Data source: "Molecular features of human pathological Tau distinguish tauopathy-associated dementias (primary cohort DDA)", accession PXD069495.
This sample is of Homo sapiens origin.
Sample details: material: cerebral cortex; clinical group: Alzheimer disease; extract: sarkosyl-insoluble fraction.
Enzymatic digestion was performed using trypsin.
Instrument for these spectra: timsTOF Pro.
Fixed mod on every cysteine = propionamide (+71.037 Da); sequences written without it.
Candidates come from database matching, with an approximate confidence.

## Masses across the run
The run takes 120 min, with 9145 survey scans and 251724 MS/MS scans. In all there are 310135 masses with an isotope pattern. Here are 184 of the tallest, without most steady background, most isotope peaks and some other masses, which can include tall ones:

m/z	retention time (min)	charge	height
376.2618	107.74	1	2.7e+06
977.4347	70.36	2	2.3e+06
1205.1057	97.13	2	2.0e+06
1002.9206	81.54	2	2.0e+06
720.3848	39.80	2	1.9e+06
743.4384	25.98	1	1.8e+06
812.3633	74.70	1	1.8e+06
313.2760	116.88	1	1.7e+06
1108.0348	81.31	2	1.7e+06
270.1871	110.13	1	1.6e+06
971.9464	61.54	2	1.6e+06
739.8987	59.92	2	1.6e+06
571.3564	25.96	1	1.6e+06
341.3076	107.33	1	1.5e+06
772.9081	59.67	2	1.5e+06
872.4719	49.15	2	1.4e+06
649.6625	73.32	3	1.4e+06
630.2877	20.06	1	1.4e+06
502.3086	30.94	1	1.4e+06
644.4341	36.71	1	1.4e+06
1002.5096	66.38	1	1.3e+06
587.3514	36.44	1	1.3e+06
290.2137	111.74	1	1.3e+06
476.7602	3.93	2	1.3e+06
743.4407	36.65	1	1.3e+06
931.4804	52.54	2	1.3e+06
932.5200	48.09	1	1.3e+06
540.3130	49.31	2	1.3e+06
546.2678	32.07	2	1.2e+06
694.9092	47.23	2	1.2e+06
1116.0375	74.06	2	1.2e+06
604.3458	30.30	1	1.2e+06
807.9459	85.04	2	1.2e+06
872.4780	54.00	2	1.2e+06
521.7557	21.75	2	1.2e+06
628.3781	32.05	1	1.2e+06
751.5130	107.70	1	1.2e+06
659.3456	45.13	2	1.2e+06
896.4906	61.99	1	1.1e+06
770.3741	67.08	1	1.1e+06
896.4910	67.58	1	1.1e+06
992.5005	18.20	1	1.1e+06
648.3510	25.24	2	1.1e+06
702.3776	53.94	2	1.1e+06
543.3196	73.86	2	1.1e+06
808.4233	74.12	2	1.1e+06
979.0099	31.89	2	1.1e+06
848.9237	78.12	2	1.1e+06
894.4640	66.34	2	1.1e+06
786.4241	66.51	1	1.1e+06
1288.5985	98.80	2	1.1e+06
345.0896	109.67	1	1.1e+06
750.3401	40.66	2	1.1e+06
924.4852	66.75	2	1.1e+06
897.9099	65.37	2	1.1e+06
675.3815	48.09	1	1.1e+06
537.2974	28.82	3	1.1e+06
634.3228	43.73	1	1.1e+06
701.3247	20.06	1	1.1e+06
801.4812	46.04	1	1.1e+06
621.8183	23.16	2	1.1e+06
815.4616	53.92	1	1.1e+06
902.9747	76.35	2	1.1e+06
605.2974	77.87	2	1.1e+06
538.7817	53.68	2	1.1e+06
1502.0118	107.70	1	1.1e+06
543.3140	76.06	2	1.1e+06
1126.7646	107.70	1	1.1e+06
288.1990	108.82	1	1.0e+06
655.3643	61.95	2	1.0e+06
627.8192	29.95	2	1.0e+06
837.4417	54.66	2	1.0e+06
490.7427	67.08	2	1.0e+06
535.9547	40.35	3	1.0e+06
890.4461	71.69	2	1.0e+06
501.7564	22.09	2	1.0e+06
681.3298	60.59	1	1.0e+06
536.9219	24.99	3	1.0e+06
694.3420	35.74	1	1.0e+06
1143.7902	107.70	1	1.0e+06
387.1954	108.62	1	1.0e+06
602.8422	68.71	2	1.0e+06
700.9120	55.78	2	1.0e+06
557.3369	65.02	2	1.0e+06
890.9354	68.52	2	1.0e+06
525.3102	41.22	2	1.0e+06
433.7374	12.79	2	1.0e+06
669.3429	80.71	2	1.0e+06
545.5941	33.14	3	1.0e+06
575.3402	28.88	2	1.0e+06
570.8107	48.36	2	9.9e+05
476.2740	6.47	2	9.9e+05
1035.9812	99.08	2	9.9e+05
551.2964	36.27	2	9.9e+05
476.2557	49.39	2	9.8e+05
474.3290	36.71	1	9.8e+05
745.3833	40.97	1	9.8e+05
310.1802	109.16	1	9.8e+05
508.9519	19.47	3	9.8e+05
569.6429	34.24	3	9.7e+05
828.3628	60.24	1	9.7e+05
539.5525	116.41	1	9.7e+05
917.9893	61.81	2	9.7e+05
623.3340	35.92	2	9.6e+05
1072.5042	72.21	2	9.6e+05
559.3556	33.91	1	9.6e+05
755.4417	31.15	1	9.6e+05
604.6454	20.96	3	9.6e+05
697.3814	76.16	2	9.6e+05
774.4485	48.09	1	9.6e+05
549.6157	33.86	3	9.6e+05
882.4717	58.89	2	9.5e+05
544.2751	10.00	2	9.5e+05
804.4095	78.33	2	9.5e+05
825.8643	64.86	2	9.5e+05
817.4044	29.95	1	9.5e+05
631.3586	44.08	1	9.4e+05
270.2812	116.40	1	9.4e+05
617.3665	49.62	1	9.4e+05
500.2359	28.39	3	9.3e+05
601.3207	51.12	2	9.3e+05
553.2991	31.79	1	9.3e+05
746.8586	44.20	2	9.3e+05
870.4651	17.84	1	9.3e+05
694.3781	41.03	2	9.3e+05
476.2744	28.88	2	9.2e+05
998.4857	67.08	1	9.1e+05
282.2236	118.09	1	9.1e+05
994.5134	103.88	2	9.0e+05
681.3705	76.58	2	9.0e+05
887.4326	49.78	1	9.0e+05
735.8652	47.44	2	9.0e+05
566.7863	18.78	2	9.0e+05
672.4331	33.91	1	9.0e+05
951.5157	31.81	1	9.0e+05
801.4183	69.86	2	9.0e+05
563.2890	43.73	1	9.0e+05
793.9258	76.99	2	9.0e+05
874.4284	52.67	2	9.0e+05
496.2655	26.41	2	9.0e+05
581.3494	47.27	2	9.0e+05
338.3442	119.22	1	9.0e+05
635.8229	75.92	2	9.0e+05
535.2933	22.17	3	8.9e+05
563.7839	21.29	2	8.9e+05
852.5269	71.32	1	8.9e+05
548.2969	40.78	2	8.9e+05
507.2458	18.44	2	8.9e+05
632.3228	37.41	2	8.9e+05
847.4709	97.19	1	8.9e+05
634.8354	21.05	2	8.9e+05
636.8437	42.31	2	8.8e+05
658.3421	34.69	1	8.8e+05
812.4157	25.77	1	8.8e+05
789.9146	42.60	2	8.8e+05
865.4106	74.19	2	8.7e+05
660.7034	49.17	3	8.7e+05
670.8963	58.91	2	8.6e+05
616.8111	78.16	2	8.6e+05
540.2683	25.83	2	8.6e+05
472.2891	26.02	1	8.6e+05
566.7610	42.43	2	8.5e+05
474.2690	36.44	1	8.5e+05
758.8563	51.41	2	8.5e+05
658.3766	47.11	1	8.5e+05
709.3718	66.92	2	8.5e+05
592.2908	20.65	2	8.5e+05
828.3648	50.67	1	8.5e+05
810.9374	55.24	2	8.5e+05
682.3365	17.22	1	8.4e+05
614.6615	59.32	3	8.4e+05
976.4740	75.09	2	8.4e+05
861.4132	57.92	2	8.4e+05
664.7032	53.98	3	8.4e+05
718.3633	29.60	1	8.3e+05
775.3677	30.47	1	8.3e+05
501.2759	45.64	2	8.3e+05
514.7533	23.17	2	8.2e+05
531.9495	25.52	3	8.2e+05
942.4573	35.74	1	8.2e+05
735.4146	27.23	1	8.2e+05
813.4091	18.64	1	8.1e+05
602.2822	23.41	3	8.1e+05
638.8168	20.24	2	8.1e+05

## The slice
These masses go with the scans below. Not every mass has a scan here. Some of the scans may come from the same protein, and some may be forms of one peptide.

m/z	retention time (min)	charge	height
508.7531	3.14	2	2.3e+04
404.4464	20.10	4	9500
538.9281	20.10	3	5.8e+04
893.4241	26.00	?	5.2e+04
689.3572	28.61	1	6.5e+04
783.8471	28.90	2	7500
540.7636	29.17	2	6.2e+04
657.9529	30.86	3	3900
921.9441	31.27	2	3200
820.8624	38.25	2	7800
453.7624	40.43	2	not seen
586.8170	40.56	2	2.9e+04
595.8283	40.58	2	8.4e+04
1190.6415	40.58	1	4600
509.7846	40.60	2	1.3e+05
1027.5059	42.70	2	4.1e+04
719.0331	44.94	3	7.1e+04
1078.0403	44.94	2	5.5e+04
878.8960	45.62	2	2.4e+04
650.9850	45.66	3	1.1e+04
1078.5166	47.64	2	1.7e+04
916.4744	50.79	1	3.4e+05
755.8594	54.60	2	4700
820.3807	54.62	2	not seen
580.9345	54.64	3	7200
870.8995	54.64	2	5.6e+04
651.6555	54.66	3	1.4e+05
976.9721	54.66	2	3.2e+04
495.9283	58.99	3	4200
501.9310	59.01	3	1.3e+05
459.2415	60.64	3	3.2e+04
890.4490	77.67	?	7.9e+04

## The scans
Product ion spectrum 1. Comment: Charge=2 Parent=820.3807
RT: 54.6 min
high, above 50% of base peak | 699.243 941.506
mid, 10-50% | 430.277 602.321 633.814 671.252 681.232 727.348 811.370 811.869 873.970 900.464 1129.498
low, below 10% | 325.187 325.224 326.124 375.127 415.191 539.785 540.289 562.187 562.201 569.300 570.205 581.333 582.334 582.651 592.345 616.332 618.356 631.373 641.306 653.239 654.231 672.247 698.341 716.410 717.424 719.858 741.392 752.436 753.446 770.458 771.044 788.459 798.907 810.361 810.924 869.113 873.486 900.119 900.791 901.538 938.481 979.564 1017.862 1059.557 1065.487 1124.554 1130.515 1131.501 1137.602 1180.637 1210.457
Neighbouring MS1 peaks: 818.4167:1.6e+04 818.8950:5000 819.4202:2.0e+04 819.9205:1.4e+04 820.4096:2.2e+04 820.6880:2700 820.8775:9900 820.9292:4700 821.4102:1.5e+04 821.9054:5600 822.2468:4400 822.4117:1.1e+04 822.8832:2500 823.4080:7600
Peak assignments: 430.277: y4+, 539.785: y10++, 562.187: b5+, 602.321: y6+, 633.814: y12++, 681.232: b6-H2O+, 698.341: y13++, 699.243: b6+, 811.370: parent-H2O++, 811.869: parent-NH3++, 941.506: y9+, 1210.457: b11+
Leading candidate: EDEMGHPEIGDAIAR - 75%; else anything else - 25%

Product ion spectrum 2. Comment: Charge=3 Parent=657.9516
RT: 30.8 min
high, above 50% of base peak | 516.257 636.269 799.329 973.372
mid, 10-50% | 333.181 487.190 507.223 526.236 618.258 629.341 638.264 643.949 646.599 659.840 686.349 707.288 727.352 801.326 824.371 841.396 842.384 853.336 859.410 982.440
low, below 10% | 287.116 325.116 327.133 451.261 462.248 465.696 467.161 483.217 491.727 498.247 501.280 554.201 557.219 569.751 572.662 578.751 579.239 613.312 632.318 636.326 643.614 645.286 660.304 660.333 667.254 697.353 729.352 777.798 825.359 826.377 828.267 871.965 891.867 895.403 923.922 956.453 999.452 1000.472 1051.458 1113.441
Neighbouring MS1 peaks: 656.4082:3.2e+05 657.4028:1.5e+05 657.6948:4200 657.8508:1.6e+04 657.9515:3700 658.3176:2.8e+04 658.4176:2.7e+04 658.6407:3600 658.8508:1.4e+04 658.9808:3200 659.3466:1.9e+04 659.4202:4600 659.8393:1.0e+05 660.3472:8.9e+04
Peak assignments: 333.181: y3+, 467.161: int CYE, 487.190: y7++, 498.247: b4-H2O+, 507.223: y4+, 516.257: b4+, 613.312: b5+, 618.258: y5-H2O+, 636.269: y5+, 727.352: b6+, 799.329: y6+, 824.371: b7-H2O+, 825.359: b7-NH3+, 842.384: b7+, 973.372: y7+
Leading candidate: RPFDPNDRCYECGEK at M+1 - 95%

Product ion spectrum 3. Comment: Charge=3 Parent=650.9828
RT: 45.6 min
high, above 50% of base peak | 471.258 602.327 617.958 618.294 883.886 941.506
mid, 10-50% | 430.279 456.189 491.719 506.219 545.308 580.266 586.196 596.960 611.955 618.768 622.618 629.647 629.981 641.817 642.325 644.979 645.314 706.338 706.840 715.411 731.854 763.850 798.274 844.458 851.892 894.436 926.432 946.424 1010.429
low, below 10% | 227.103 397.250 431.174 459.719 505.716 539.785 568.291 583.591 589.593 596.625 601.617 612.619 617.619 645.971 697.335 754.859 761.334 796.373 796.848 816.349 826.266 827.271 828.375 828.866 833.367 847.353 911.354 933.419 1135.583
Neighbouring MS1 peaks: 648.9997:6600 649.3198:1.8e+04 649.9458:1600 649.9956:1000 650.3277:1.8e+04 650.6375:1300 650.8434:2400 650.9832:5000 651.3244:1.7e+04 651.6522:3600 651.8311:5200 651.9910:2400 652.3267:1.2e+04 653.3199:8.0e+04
Peak assignments: 227.103: int PE, 430.279: y4+, 471.258: y9++, 505.716: b9++, 506.219: b9++ isotope, 539.785: y10++, 545.308: y5+, 568.291: y11++, 580.266: y16+++, 602.327: y6+, 617.958: y17+++, 618.294: y17+++ isotope, 618.768: b11++, 629.647: parent-CH4SO+++, 641.817: y12++, 644.979: parent-H2O+++, 645.314: parent-NH3+++, 697.335: y13-H2O++, 706.338: y13++, 715.411: y7+, 731.854: y14-CH4SO++, 761.334: b14++, 763.850: y14++, 796.373: y15-CH4SO++, 796.848: b15++, 816.349: b7+, 828.375: y15++, 844.458: y8+, 894.436: y17-CH4SO++, 926.432: y17++, 941.506: y9+, 946.424: b9-CH4SO+, 1010.429: b9+, 1135.583: y11+
Leading candidate: VLT[-18.0106]EDEM[+15.9949]GHPEIGDAIAR - 80%; else VLTE[-18.0106]DEM[+15.9949]GHPEIGDAIAR - 5%; else anything else - 15%
The doubt is over which residue is modified.

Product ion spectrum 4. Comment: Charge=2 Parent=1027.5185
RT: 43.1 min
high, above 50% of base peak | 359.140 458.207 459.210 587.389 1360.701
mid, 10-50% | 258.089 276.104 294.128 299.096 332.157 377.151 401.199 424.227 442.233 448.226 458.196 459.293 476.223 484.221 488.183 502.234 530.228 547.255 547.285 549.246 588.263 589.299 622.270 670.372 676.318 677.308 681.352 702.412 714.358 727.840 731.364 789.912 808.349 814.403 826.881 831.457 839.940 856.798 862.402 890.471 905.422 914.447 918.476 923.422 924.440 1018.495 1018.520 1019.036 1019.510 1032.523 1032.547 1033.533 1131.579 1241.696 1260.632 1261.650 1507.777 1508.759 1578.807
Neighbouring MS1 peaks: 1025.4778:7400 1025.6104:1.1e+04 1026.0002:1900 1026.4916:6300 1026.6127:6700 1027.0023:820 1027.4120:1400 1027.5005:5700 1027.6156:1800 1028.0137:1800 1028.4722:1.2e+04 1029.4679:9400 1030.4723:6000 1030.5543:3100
Peak assignments: 258.089: b2-H2O+, 276.104: b2+, 359.140: b3-H2O+, 377.151: b3+, 458.207: b4-H2O+, 459.293: y5+, 476.223: b4+, 547.255: b5+, 587.389: y6+, 676.318: b6-H2O+, 702.412: y7+, 789.912: y15++, 826.881: b15++, 831.457: y8+, 862.402: b16++, 905.422: b8-H2O+, 918.476: y9+, 923.422: b8+, 1018.520: parent-H2O++, 1032.523: y10+, 1033.533: y10+ isotope, 1131.579: y11+, 1360.701: y13+, 1507.777: y14+, 1578.807: y15+
Leading candidate: CTTVAFTQVNSEDKGALAK - 99%

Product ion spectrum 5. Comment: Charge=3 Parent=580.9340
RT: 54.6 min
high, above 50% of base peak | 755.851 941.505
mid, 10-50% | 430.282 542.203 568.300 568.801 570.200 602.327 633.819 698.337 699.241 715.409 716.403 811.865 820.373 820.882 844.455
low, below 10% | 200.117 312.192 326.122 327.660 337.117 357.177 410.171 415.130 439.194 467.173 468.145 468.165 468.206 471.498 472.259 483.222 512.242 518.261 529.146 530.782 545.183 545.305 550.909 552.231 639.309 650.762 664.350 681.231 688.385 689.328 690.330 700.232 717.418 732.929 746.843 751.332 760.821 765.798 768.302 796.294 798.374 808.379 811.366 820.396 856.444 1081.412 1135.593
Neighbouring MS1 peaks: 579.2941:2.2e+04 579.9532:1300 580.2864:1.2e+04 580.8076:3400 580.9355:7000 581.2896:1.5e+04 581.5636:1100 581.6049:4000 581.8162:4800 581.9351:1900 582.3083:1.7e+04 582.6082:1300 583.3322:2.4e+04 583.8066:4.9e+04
Peak assignments: 357.177: int IGDA, 430.282: y4+, 530.782: y10-H2O++, 545.305: y5+, 568.300: y11++, 568.801: y11++ isotope, 602.327: y6+, 633.819: y12++, 689.328: y13-H2O++, 698.337: y13++, 715.409: y7+, 746.843: y14-H2O++, 755.851: y14++, 811.366: y15-H2O++, 811.865: y15-NH3++, 820.373: y15++, 820.882: y15++ isotope, 844.455: y8+, 941.505: y9+, 1135.593: y11+
Leading candidate: TEDEMGHPEIGDAIAR - 99%

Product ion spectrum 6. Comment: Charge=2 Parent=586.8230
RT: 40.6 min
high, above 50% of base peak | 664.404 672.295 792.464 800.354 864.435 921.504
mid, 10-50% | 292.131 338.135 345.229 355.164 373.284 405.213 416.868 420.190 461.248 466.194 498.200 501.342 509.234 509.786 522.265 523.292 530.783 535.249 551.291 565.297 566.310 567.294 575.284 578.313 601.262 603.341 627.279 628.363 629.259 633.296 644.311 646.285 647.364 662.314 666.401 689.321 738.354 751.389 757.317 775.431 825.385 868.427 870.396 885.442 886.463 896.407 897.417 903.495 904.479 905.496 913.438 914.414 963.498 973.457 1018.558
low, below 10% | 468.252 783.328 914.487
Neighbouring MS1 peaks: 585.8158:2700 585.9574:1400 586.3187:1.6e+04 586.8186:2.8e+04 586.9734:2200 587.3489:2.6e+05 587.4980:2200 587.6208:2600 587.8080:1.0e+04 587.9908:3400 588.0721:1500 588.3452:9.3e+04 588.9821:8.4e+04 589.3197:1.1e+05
Peak assignments: 292.131: int QY, 373.284: y3+, 405.213: int YQI, 420.190: int QYQ, 461.248: y7++, 501.342: y4+, 509.234: b5+, 509.786: y8++, 551.291: y9++, 578.313: parent-NH3++, 646.285: int PEQYQ, 647.364: y5-NH3+, 664.404: y5+, 672.295: b6+, 775.431: y6-NH3+, 783.328: b7-NH3+, 792.464: y6+, 800.354: b7+, 885.442: a8+, 896.407: b8-NH3+, 897.417: b8-NH3+ isotope, 903.495: y7-H2O+, 904.479: y7-NH3+, 913.438: b8+, 921.504: y7+, 1018.558: y8+
Leading candidate: AT[-18.0106]PEQYQILK - 90%

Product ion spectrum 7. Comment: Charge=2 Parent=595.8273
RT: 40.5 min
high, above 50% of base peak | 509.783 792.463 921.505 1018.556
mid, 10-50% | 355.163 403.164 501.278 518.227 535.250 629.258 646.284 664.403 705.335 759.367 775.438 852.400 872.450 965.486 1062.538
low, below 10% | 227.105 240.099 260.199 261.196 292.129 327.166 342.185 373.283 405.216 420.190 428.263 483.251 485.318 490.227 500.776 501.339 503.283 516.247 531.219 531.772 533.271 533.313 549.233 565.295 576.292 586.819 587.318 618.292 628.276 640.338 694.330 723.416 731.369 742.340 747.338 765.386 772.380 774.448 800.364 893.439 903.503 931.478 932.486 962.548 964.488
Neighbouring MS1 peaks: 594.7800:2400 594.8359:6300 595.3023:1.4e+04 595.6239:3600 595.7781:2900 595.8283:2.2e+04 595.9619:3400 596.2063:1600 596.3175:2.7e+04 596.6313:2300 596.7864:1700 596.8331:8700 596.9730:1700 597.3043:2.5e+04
Against scan 6, the neutral mass is about 18.01 Da heavier. Recurring here: scan 6's y3+, y4+, y5+, y6+, y7+, y8+ and y8++.
Peak assignments: 227.105: int PE, 260.199: y2+, 292.129: int QY, 355.163: int PEQ, 373.283: y3+, 405.216: int YQI, 420.190: int QYQ, 500.776: y8-H2O++, 501.339: y4+, 509.783: y8++, 518.227: int PEQY, 533.271: int QYQI, 549.233: int EQYQ, 586.819: parent-H2O++, 587.318: parent-NH3++, 646.284: int PEQYQ, 664.403: y5+, 759.367: int PEQYQI, 775.438: y6-NH3+, 792.463: y6+, 800.364: b7-H2O+, 903.503: y7-H2O+, 921.505: y7+, 1018.556: y8+
Leading candidate: ATPEQYQILK - 99%

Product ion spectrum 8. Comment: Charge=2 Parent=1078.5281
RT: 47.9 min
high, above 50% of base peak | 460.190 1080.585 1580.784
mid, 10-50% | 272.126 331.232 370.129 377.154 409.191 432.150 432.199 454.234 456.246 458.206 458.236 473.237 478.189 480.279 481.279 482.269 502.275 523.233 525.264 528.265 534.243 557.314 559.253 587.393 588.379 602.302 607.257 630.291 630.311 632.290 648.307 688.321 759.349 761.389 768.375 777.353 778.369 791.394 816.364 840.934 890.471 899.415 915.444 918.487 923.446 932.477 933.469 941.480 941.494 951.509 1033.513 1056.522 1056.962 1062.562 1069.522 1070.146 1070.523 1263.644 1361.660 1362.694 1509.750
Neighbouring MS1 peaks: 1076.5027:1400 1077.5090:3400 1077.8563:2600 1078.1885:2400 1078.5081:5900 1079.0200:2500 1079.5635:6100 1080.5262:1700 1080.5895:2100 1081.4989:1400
Peak assignments: 331.232: y3+, 377.154: b3+, 460.190: b4-H2O+, 478.189: b4+, 559.253: b5-H2O+, 587.393: y6+, 630.291: b6-H2O+, 648.307: b6+, 777.353: b7-H2O+, 890.471: y17++, 918.487: y9+, 932.477: y18-NH3++, 1033.513: y10+, 1069.522: parent-H2O++
Leading candidate: TCTTVAFTQVN[+0.9840]SEDKGALAK - 65%; else anything else - 35%

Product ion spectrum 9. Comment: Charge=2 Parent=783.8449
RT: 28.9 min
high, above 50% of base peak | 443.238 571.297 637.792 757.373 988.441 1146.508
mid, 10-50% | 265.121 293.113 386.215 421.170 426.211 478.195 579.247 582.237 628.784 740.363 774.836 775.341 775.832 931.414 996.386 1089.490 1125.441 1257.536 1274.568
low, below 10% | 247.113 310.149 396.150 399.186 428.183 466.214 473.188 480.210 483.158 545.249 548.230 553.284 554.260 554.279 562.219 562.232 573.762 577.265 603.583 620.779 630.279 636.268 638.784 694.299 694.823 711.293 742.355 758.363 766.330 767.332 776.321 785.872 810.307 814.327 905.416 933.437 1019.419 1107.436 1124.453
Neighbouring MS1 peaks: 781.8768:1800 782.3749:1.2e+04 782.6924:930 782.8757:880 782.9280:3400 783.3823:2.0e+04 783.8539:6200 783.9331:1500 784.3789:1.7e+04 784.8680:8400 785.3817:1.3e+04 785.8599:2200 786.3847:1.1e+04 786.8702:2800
Peak assignments: 265.121: a2+, 293.113: b2+, 386.215: y3+, 421.170: b3+, 426.211: y4-NH3+, 443.238: y4+, 466.214: y7++, 478.195: b4+, 545.249: y9++, 554.260: y5-NH3+, 562.219: b5-NH3+, 571.297: y5+, 573.762: y10++, 579.247: b5+, 628.784: y11-H2O++, 636.268: b6+, 637.792: y11++, 757.373: y6+, 774.836: parent-H2O++, 775.341: parent-NH3++, 810.307: b7+, 931.414: y7+, 988.441: y8+, 996.386: b8+, 1089.490: y9+, 1107.436: b9-NH3+, 1124.453: b9+, 1146.508: y10+, 1257.536: y11-NH3+, 1274.568: y11+
Leading candidate: YEQGTGCWQGPNR - 99%

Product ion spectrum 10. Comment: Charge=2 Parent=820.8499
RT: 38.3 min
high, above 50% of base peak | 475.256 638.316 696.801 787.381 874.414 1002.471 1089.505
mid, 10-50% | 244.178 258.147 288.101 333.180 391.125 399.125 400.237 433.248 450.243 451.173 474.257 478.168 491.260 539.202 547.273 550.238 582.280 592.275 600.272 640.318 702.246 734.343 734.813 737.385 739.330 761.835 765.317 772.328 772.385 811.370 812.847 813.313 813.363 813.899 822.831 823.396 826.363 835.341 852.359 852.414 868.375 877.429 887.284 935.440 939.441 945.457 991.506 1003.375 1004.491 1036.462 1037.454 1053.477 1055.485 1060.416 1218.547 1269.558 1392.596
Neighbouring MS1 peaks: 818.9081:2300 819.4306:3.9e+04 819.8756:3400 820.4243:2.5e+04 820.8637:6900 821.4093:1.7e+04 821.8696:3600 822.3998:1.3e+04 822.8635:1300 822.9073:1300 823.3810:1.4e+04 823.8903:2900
Peak assignments: 258.147: y2-H2O+, 288.101: b2+, 475.256: y4+, 582.280: y10-H2O++, 638.316: y5+, 702.246: b6+, 737.385: y6+, 852.414: y7+, 887.284: b8-NH3+, 939.441: y8+, 1003.375: b9+, 1036.462: y9-NH3+, 1053.477: y9+
Leading candidate: [+26.0157]-M[+15.9949]NGDQNSDVYAQEK - 80%; else anything else - 20%

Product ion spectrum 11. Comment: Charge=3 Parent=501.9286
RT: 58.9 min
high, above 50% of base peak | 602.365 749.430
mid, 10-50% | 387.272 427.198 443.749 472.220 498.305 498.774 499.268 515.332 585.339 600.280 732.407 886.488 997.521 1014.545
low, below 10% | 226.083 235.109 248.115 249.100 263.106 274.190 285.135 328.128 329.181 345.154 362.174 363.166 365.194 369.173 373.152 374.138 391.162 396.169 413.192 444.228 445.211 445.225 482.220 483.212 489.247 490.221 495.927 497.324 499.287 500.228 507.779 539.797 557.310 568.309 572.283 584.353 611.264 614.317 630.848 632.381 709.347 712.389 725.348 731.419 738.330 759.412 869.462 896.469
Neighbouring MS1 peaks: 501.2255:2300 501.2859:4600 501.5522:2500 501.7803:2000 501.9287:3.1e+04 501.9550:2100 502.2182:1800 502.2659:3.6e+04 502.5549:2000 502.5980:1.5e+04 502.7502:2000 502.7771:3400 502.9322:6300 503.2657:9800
Peak assignments: 226.083: b2-H2O+, 235.109: int FS, 263.106: int DF, 274.190: y2+, 285.135: int HF, 329.181: int SQI, 362.174: int DFV, 363.166: a3+, 365.194: int VQH, 369.173: b6-H2O++, 373.152: b3-H2O+, 374.138: b3-NH3+, 387.272: y3+, 391.162: b3+, 413.192: int QHF, 443.749: y7++, 472.220: b4-H2O+, 495.927: parent-H2O+++, 498.305: y4-NH3+, 498.774: y8-H2O++, 499.268: y8-NH3++, 500.228: int QHFS, 507.779: y8++, 515.332: y4+, 557.310: y9++, 584.353: y5-H2O+, 585.339: y5-NH3+, 600.280: b5-H2O+, 602.365: y5+, 630.848: y10++, 731.419: y6-H2O+, 732.407: y6-NH3+, 738.330: b6-NH3+, 749.430: y6+, 869.462: y7-NH3+, 886.488: y7+, 997.521: y8-NH3+, 1014.545: y8+
Leading candidate: QDFVQHFSQIVR - 99%

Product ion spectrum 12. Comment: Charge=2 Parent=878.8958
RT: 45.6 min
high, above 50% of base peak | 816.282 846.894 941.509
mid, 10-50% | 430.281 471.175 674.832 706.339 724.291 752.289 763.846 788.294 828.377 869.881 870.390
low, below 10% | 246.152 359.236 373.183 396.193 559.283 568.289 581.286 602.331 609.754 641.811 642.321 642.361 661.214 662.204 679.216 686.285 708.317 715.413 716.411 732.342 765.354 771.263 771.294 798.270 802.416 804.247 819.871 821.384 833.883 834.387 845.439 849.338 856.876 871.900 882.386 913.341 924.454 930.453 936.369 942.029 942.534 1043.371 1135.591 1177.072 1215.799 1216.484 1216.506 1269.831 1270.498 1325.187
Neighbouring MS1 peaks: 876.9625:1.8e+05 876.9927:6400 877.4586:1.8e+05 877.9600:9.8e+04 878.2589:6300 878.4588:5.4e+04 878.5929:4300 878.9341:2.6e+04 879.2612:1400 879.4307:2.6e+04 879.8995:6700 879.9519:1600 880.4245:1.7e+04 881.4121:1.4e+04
Against scan 5, the neutral mass is about 16.00 Da heavier. Shared peaks include that scan's y4+, y6+, y7+, y9+, y11+ and y11++. Shifted by that mass, divided by the ion's charge: that scan's y12++ to 641.811, y13++ to 706.339, y14++ to 763.846, y15++ to 828.377.
Peak assignments: 246.152: y2+, 359.236: y3+, 430.281: y4+, 559.283: y11-H2O++, 568.289: y11++, 602.331: y6+, 641.811: y12++, 661.214: b6-H2O+, 679.216: b6+, 706.339: y13++, 715.413: y7+, 752.289: b7-CH4SO+, 763.846: y14++, 788.294: a7+, 798.270: b7-H2O+, 816.282: b7+, 819.871: y15-NH3++, 828.377: y15++, 846.894: parent-CH4SO++, 849.338: b8-CH4SO+, 869.881: parent-H2O++, 870.390: parent-NH3++, 913.341: b8+, 941.509: y9+, 1135.591: y11+
Leading candidate: TEDEM[+15.9949]GHPEIGDAIAR - 99%

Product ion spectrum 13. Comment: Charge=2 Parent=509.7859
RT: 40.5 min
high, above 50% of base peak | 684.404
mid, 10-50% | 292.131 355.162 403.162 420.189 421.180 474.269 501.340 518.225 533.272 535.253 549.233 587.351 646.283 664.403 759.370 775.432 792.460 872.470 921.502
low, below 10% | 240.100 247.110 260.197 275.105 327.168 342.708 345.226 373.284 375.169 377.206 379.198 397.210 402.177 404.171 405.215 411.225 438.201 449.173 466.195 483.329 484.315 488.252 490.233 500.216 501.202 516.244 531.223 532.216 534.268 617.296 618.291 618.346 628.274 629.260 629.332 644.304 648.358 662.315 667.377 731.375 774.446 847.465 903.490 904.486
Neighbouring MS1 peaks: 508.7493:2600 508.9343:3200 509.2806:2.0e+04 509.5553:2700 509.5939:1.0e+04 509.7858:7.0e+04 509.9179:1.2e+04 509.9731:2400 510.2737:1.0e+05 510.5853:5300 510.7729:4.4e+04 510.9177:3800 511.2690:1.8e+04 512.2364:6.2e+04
Compared with scan 7, this peptide measures about 172.08 Da lighter. The two peak together, so the shorter may have broken off the longer in the ion source. Recurring here: scan 7's y2+, y3+, y4+, y5+, y6+ and y7+.
Peak assignments: 260.197: y2+, 327.168: a3+, 355.162: b3+, 373.284: y3+, 405.215: int YQI, 420.189: int QYQ, 483.329: y4-H2O+, 484.315: y4-NH3+, 490.233: a4+, 500.216: b4-H2O+, 501.202: b4-NH3+, 501.340: y4+, 518.225: b4+, 533.272: int QYQI, 549.233: int EQYQ, 618.291: a5+, 628.274: b5-H2O+, 629.260: b5-NH3+, 646.283: b5+, 664.403: y5+, 731.375: a6+, 759.370: b6+, 775.432: y6-NH3+, 792.460: y6+, 903.490: y7-H2O+, 904.486: y7-NH3+, 921.502: y7+
Leading candidate: PEQYQILK - 99%

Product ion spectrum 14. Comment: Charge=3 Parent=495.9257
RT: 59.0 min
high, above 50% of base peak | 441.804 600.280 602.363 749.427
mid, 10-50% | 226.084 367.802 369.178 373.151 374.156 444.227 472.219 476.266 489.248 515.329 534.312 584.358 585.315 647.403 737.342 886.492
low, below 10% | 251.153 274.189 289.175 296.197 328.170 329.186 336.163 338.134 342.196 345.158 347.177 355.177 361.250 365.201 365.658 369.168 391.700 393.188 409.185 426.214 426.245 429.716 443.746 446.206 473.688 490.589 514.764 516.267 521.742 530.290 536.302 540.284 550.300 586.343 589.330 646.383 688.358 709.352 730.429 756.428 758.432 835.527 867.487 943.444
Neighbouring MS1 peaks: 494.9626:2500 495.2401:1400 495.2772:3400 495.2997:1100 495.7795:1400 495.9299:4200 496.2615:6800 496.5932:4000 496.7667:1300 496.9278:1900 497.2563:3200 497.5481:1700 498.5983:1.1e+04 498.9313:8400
Compared with scan 11, the neutral mass is about 18.01 Da lighter. Recurring here: that scan's y2+, y4+, y5+, y6+, y7+ and y7++. Moved by the same mass: scan 11's b3+ to 373.151.
Peak assignments: 226.084: b2+, 274.189: y2+, 345.158: a3+, 369.168: b6++, 373.151: b3+, 443.746: y7++, 444.227: a4+, 472.219: b4+, 515.329: y4+, 584.358: y5-H2O+, 600.280: b5+, 602.363: y5+, 737.342: b6+, 749.427: y6+, 886.492: y7+
Leading candidate: QD[-18.0106]FVQHFSQIVR - 80%; else anything else - 20%

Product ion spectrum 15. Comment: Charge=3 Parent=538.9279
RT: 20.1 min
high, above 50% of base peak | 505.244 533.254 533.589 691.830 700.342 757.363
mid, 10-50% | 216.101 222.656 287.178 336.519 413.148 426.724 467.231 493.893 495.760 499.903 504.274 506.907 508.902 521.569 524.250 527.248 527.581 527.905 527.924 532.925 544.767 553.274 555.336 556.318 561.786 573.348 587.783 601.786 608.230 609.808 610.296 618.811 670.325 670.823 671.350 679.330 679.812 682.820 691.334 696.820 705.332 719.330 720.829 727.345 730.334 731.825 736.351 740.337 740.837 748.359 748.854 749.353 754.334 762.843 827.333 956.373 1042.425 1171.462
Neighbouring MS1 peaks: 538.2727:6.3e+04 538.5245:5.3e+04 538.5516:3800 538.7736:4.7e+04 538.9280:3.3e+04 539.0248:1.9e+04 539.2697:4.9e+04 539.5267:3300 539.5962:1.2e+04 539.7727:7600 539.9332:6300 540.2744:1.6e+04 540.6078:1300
Peak assignments: 216.101: b2+, 222.656: y3++, 287.178: y4++, 467.231: y10+++, 495.760: y7-NH3++, 504.274: y7++, 505.244: y11+++, 532.925: parent-H2O+++, 533.254: parent-NH3+++, 533.589: parent-NH3+++ isotope, 553.274: y8-NH3++, 555.336: y4-H2O+, 556.318: y4-NH3+, 561.786: y8++, 573.348: y4+, 608.230: b5+, 609.808: y9-H2O++, 610.296: y9-NH3++, 618.811: y9++, 671.350: y5-NH3+, 691.334: y10-H2O++, 691.830: y10-NH3++, 700.342: y10++, 720.829: b11++, 748.359: y11-H2O++, 748.854: y11-NH3++, 749.353: y11-NH3++ isotope, 757.363: y11++, 1042.425: b8+, 1171.462: b9+
Leading candidate: TNYNDRYDEIRR - 99%

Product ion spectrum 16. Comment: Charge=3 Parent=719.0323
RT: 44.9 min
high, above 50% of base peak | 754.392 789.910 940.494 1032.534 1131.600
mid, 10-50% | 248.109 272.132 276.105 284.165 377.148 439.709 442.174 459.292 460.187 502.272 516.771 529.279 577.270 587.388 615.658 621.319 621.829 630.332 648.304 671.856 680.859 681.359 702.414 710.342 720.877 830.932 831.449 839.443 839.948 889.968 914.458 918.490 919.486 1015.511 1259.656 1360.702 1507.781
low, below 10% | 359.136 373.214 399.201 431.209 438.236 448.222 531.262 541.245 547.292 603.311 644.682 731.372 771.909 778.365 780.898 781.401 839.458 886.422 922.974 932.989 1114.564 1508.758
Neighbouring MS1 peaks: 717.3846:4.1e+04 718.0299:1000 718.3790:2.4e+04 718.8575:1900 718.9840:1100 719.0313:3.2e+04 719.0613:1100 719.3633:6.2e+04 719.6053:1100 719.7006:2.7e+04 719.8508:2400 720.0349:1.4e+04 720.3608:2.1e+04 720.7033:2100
Compared with scan 4, the neutral mass is about 101.05 Da heavier. The peaks in common include scan 4's y7+, y8+, y9+, y10+, y11+, y13+, y14+ and y15++. Shifted by that mass: that scan's b2+ to 377.148 (b3+ here), b4+ to 577.270 (b5+ here), b5+ to 648.304 (b6+ here).
Peak assignments: 248.109: a2+, 276.105: b2+, 359.136: b3-H2O+, 377.148: b3+, 448.222: int AFTQ, 459.292: y5+, 460.187: b4-H2O+, 516.771: y10++, 577.270: b5+, 587.388: y6+, 621.319: y12-H2O++, 621.829: y12-NH3++, 630.332: y12++, 648.304: b6+, 671.856: y13-H2O++, 680.859: y13++, 681.359: y13++ isotope, 702.414: y7+, 754.392: y14++, 780.898: y15-H2O++, 781.401: y15-NH3++, 789.910: y15++, 830.932: y16-NH3++, 831.449: y8+, 839.443: y16++, 839.948: y16++ isotope, 889.968: y17++, 918.490: y9+, 919.486: y9+ isotope, 940.494: y18++, 1015.511: y10-NH3+, 1032.534: y10+, 1114.564: y11-NH3+, 1131.600: y11+, 1259.656: y12+, 1360.702: y13+, 1507.781: y14+
Leading candidate: TCTTVAFTQVNSEDKGALAK - 99%

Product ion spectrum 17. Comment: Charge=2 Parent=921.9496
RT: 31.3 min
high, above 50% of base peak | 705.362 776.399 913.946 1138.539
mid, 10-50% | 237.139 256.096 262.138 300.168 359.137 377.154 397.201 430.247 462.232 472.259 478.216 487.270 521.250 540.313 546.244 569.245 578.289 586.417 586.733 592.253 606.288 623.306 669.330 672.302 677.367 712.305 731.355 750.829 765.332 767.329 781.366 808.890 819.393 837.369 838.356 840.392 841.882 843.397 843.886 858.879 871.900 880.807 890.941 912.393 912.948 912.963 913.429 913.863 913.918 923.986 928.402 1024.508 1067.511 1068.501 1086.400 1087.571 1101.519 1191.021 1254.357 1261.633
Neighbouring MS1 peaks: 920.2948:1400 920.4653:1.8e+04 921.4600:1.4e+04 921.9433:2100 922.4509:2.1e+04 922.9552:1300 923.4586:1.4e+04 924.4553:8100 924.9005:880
Peak assignments: 262.138: y2+, 462.232: b8++, 478.216: y4+, 592.253: y5+, 606.288: b5+, 677.367: a6+, 705.362: b6+, 776.399: b7+, 819.393: y7+, 840.392: b15-NH3++, 912.948: parent-H2O++, 913.429: parent-NH3++, 1024.508: b9+, 1067.511: y9+, 1138.539: y10+
Leading candidate: KTCTTVAFTQVNSEDK - 99%

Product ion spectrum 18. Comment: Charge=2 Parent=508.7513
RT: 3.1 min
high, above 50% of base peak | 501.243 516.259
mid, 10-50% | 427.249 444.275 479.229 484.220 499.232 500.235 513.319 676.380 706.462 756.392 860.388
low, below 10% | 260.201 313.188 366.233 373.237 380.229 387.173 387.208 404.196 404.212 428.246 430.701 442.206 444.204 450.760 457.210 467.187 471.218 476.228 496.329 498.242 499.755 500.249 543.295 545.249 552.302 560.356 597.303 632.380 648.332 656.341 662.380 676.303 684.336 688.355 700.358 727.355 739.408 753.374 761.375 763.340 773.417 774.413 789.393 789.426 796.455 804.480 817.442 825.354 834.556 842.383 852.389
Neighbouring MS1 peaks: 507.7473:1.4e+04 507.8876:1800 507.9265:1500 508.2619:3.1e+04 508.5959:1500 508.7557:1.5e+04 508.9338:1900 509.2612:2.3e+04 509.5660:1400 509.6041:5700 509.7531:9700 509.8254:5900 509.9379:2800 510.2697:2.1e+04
Peak assignments: 373.237: a3+, 430.701: y7++, 457.210: int PFDP, 484.220: y4-NH3+, 499.232: b4-NH3+, 500.235: parent-NH3++, 501.243: y4+, 516.259: b4+, 727.355: b6+, 763.340: y6+, 825.354: b7-NH3+, 842.383: b7+, 860.388: y7+
Leading candidate: RPFDPNDR - 99%

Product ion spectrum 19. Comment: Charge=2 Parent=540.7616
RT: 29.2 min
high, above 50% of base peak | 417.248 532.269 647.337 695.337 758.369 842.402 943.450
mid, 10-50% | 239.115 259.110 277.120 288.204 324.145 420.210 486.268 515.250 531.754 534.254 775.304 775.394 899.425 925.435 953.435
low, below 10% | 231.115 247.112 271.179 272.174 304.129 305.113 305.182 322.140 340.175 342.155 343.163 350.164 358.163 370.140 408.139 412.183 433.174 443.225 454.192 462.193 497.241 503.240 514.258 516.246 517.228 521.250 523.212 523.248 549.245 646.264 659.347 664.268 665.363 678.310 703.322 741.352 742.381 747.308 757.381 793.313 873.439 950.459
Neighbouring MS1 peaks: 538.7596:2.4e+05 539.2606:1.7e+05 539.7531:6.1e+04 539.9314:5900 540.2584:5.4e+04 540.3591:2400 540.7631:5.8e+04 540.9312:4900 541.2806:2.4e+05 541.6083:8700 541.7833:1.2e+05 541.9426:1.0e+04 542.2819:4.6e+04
Peak assignments: 271.179: y2-NH3+, 288.204: y2+, 358.163: int DEI, 408.139: int YDE, 417.248: y3+, 514.258: y4-H2O+, 515.250: y4-NH3+, 521.250: a4+, 531.754: parent-H2O++, 532.269: y4+, 549.245: b4+, 646.264: b5-H2O+, 664.268: b5+, 678.310: y5-NH3+, 695.337: y5+, 775.304: b6-H2O+, 793.313: b6+
Leading candidate: NDRYDEIR - 95%

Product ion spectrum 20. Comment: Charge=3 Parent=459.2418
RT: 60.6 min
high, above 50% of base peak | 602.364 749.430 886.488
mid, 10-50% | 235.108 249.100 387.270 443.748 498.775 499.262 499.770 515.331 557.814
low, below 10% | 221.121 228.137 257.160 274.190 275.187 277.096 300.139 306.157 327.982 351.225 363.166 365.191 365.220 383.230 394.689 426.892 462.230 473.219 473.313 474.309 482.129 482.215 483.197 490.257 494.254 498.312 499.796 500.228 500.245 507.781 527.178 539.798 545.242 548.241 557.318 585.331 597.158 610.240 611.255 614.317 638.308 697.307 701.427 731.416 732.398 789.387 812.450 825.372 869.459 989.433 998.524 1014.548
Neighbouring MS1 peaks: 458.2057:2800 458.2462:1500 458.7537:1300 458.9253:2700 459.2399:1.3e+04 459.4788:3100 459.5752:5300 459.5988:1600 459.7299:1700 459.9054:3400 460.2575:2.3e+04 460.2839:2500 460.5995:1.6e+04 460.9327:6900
Relative to scan 11, this peptide measures about 128.06 Da lighter. Shared peaks include scan 11's y4+, y5+, y6+, y7+, y7++, y8+, y8++ and y9++.
Peak assignments: 235.108: a2+, 257.160: y2-NH3+, 274.190: y2+, 363.166: int FSQ, 365.191: int VQH, 387.270: y3+, 443.748: y7++, 498.312: y4-NH3+, 498.775: y8-H2O++, 499.262: y8-NH3++, 500.228: int QHFS, 507.781: y8++, 515.331: y4+, 557.318: y9++, 585.331: y5-NH3+, 602.364: y5+, 731.416: y6-H2O+, 732.398: y6-NH3+, 749.430: y6+, 869.459: y7-NH3+, 886.488: y7+, 989.433: b8+, 1014.548: y8+
Leading candidate: DFVQHFSQIVR - 99%

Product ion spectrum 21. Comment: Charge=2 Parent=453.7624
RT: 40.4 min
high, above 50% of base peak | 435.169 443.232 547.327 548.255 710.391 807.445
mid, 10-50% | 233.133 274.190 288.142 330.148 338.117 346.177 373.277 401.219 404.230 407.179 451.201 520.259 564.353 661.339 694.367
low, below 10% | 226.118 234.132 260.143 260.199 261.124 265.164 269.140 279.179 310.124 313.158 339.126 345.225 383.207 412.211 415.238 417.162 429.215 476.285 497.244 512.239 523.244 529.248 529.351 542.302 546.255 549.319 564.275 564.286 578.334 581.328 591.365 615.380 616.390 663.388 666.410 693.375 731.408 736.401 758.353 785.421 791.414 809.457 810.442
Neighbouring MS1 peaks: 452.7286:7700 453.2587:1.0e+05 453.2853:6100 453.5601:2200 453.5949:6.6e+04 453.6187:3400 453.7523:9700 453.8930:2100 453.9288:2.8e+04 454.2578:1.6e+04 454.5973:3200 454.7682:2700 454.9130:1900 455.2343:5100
Peak assignments: 260.199: y2+, 373.277: y3+, 401.219: int CII, 404.230: y6++, 435.169: int PYC, 451.201: int YCI, 547.327: y4+, 548.255: int PYCI, 564.286: int YCII, 661.339: int PYCII, 693.375: y5-NH3+, 710.391: y5+, 807.445: y6+
Leading candidate: VPYCIIK - 98%

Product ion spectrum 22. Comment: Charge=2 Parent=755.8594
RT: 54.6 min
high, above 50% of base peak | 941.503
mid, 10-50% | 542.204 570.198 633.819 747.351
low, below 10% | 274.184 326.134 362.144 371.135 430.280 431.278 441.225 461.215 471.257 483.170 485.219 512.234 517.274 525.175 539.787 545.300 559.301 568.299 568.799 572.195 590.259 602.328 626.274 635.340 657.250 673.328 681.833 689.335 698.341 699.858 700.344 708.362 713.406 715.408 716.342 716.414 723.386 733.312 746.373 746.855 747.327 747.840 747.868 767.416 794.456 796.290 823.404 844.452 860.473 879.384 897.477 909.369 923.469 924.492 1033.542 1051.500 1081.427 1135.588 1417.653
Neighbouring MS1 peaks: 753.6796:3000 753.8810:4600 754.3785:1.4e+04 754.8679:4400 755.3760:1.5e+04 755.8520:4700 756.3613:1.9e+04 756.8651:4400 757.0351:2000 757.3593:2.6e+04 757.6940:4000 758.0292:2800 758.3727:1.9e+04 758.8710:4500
Against scan 5, this peptide measures about 230.08 Da lighter. The peaks in common include scan 5's y6+, y7+, y8+, y9+, y11+, y11++, y12++ and y13++.
Peak assignments: 430.280: y4+, 471.257: y9++, 512.234: int PEIGD, 539.787: y10++, 542.204: a5+, 545.300: y5+, 559.301: y11-H2O++, 568.299: y11++, 568.799: y11++ isotope, 570.198: b5+, 602.328: y6+, 633.819: y12++, 689.335: y13-H2O++, 698.341: y13++, 715.408: y7+, 746.855: parent-H2O++, 796.290: b7+, 844.452: y8+, 909.369: b8+, 924.492: y9-NH3+, 941.503: y9+, 1081.427: b10+, 1135.588: y11+
Leading candidate: DEMGHPEIGDAIAR - 99%

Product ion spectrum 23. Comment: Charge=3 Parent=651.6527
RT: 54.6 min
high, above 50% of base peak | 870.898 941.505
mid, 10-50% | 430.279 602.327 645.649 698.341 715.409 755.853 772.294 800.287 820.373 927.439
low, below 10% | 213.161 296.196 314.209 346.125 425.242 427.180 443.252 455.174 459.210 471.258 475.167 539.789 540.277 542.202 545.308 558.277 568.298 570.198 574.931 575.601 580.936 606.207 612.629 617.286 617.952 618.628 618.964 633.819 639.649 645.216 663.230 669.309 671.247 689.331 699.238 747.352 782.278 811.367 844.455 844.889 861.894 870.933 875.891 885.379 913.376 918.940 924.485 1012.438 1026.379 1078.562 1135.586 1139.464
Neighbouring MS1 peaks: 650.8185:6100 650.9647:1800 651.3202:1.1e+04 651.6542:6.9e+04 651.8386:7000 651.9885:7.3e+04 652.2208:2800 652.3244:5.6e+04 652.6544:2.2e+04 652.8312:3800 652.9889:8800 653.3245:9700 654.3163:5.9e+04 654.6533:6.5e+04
Compared with scan 5, this peptide measures about 212.16 Da heavier. The two peak together, so the shorter may have broken off the longer in the ion source. Shared peaks include scan 5's y8+, y9+, y11+, y11++, y12++, y13++, y14++ and y15++.
Peak assignments: 213.161: b2+, 296.196: b3-H2O+, 314.209: b3+, 346.125: int TED, 425.242: b4-H2O+, 430.279: y4+, 443.252: b4+, 455.174: int EMGH, 459.210: int LTED, 471.258: y9++, 475.167: int TEDE, 539.789: y10++, 545.308: y5+, 558.277: b5+, 568.298: y11++, 580.936: y16+++, 602.327: y6+, 618.628: y17+++, 618.964: y17+++ isotope, 633.819: y12++, 645.649: parent-H2O+++, 669.309: b6-H2O+, 689.331: y13-H2O++, 698.341: y13++, 715.409: y7+, 755.853: y14++, 811.367: y15-H2O++, 820.373: y15++, 844.455: y8+, 861.894: y16-H2O++, 870.898: y16++, 924.485: y9-NH3+, 927.439: y17++, 941.505: y9+, 1012.438: b9+, 1078.562: y10+, 1135.586: y11+
Leading candidate: VLTEDEMGHPEIGDAIAR - 99%

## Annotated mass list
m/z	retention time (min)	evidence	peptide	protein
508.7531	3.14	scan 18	RPFDPNDR	SRSF7
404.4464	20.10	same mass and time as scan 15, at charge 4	TNYNDRYDEIRR	RPL7A
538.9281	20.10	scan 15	TNYNDRYDEIRR	RPL7A
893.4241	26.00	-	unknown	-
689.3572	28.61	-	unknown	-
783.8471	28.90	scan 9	YEQGTGCWQGPNR	PRKCSH
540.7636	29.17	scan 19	NDRYDEIR	RPL7A
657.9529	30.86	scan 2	RPFDPNDRCYECGEK at M+1	SRSF7
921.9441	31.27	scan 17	KTCTTVAFTQVNSEDK	RPL7A
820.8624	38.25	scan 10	[+26.0157]-M[+15.9949]NGDQNSDVYAQEK (uncertain)	FDPS, if the peptide is right
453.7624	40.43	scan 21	VPYCIIK	RPL7A
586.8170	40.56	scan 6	AT[-18.0106]PEQYQILK	FDPS
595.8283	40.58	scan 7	ATPEQYQILK	FDPS
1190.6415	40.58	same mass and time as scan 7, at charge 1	ATPEQYQILK	FDPS
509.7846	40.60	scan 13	PEQYQILK	FDPS
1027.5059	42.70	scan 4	CTTVAFTQVNSEDKGALAK	RPL7A
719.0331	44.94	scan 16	TCTTVAFTQVNSEDKGALAK	RPL7A
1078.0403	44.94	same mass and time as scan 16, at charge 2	TCTTVAFTQVNSEDKGALAK	RPL7A
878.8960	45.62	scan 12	TEDEM[+15.9949]GHPEIGDAIAR	FDPS
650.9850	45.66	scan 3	VLT[-18.0106]EDEM[+15.9949]GHPEIGDAIAR (site uncertain)	FDPS
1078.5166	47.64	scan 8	TCTTVAFTQVN[+0.9840]SEDKGALAK (uncertain)	RPL7A, if the peptide is right
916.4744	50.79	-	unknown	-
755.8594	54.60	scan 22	DEMGHPEIGDAIAR	FDPS
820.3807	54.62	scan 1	EDEMGHPEIGDAIAR (uncertain)	FDPS, if the peptide is right
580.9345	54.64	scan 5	TEDEMGHPEIGDAIAR	FDPS
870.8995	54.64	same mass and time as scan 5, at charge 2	TEDEMGHPEIGDAIAR	FDPS
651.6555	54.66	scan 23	VLTEDEMGHPEIGDAIAR	FDPS
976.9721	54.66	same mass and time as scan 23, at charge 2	VLTEDEMGHPEIGDAIAR	FDPS
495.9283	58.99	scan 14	QD[-18.0106]FVQHFSQIVR (uncertain)	FDPS, if the peptide is right
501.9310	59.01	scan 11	QDFVQHFSQIVR	FDPS
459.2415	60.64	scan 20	DFVQHFSQIVR	FDPS
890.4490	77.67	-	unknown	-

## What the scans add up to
- Scans 2 and 18: 2 peptides of Serine/arginine-rich splicing factor 7 (SRSF7, Q16629). These scans cover residues 98-112 of its 238 residues.
- Scans 3, 5, 6, 7, 11, 12, 13, 20, 22 and 23: 7 peptides of Farnesyl pyrophosphate synthase (FDPS, P14324). These scans cover residues 81-110 and 344-353 of its 419 residues. Scans 1, 10 and 14 may belong here too.
- Scans 4, 15, 16, 17, 19 and 21: 6 peptides of Large ribosomal subunit protein eL8 (RPL7A, P62424). These scans cover residues 179-185, 197-217 and 224-235 of its 266 residues. Scan 8 may belong here too.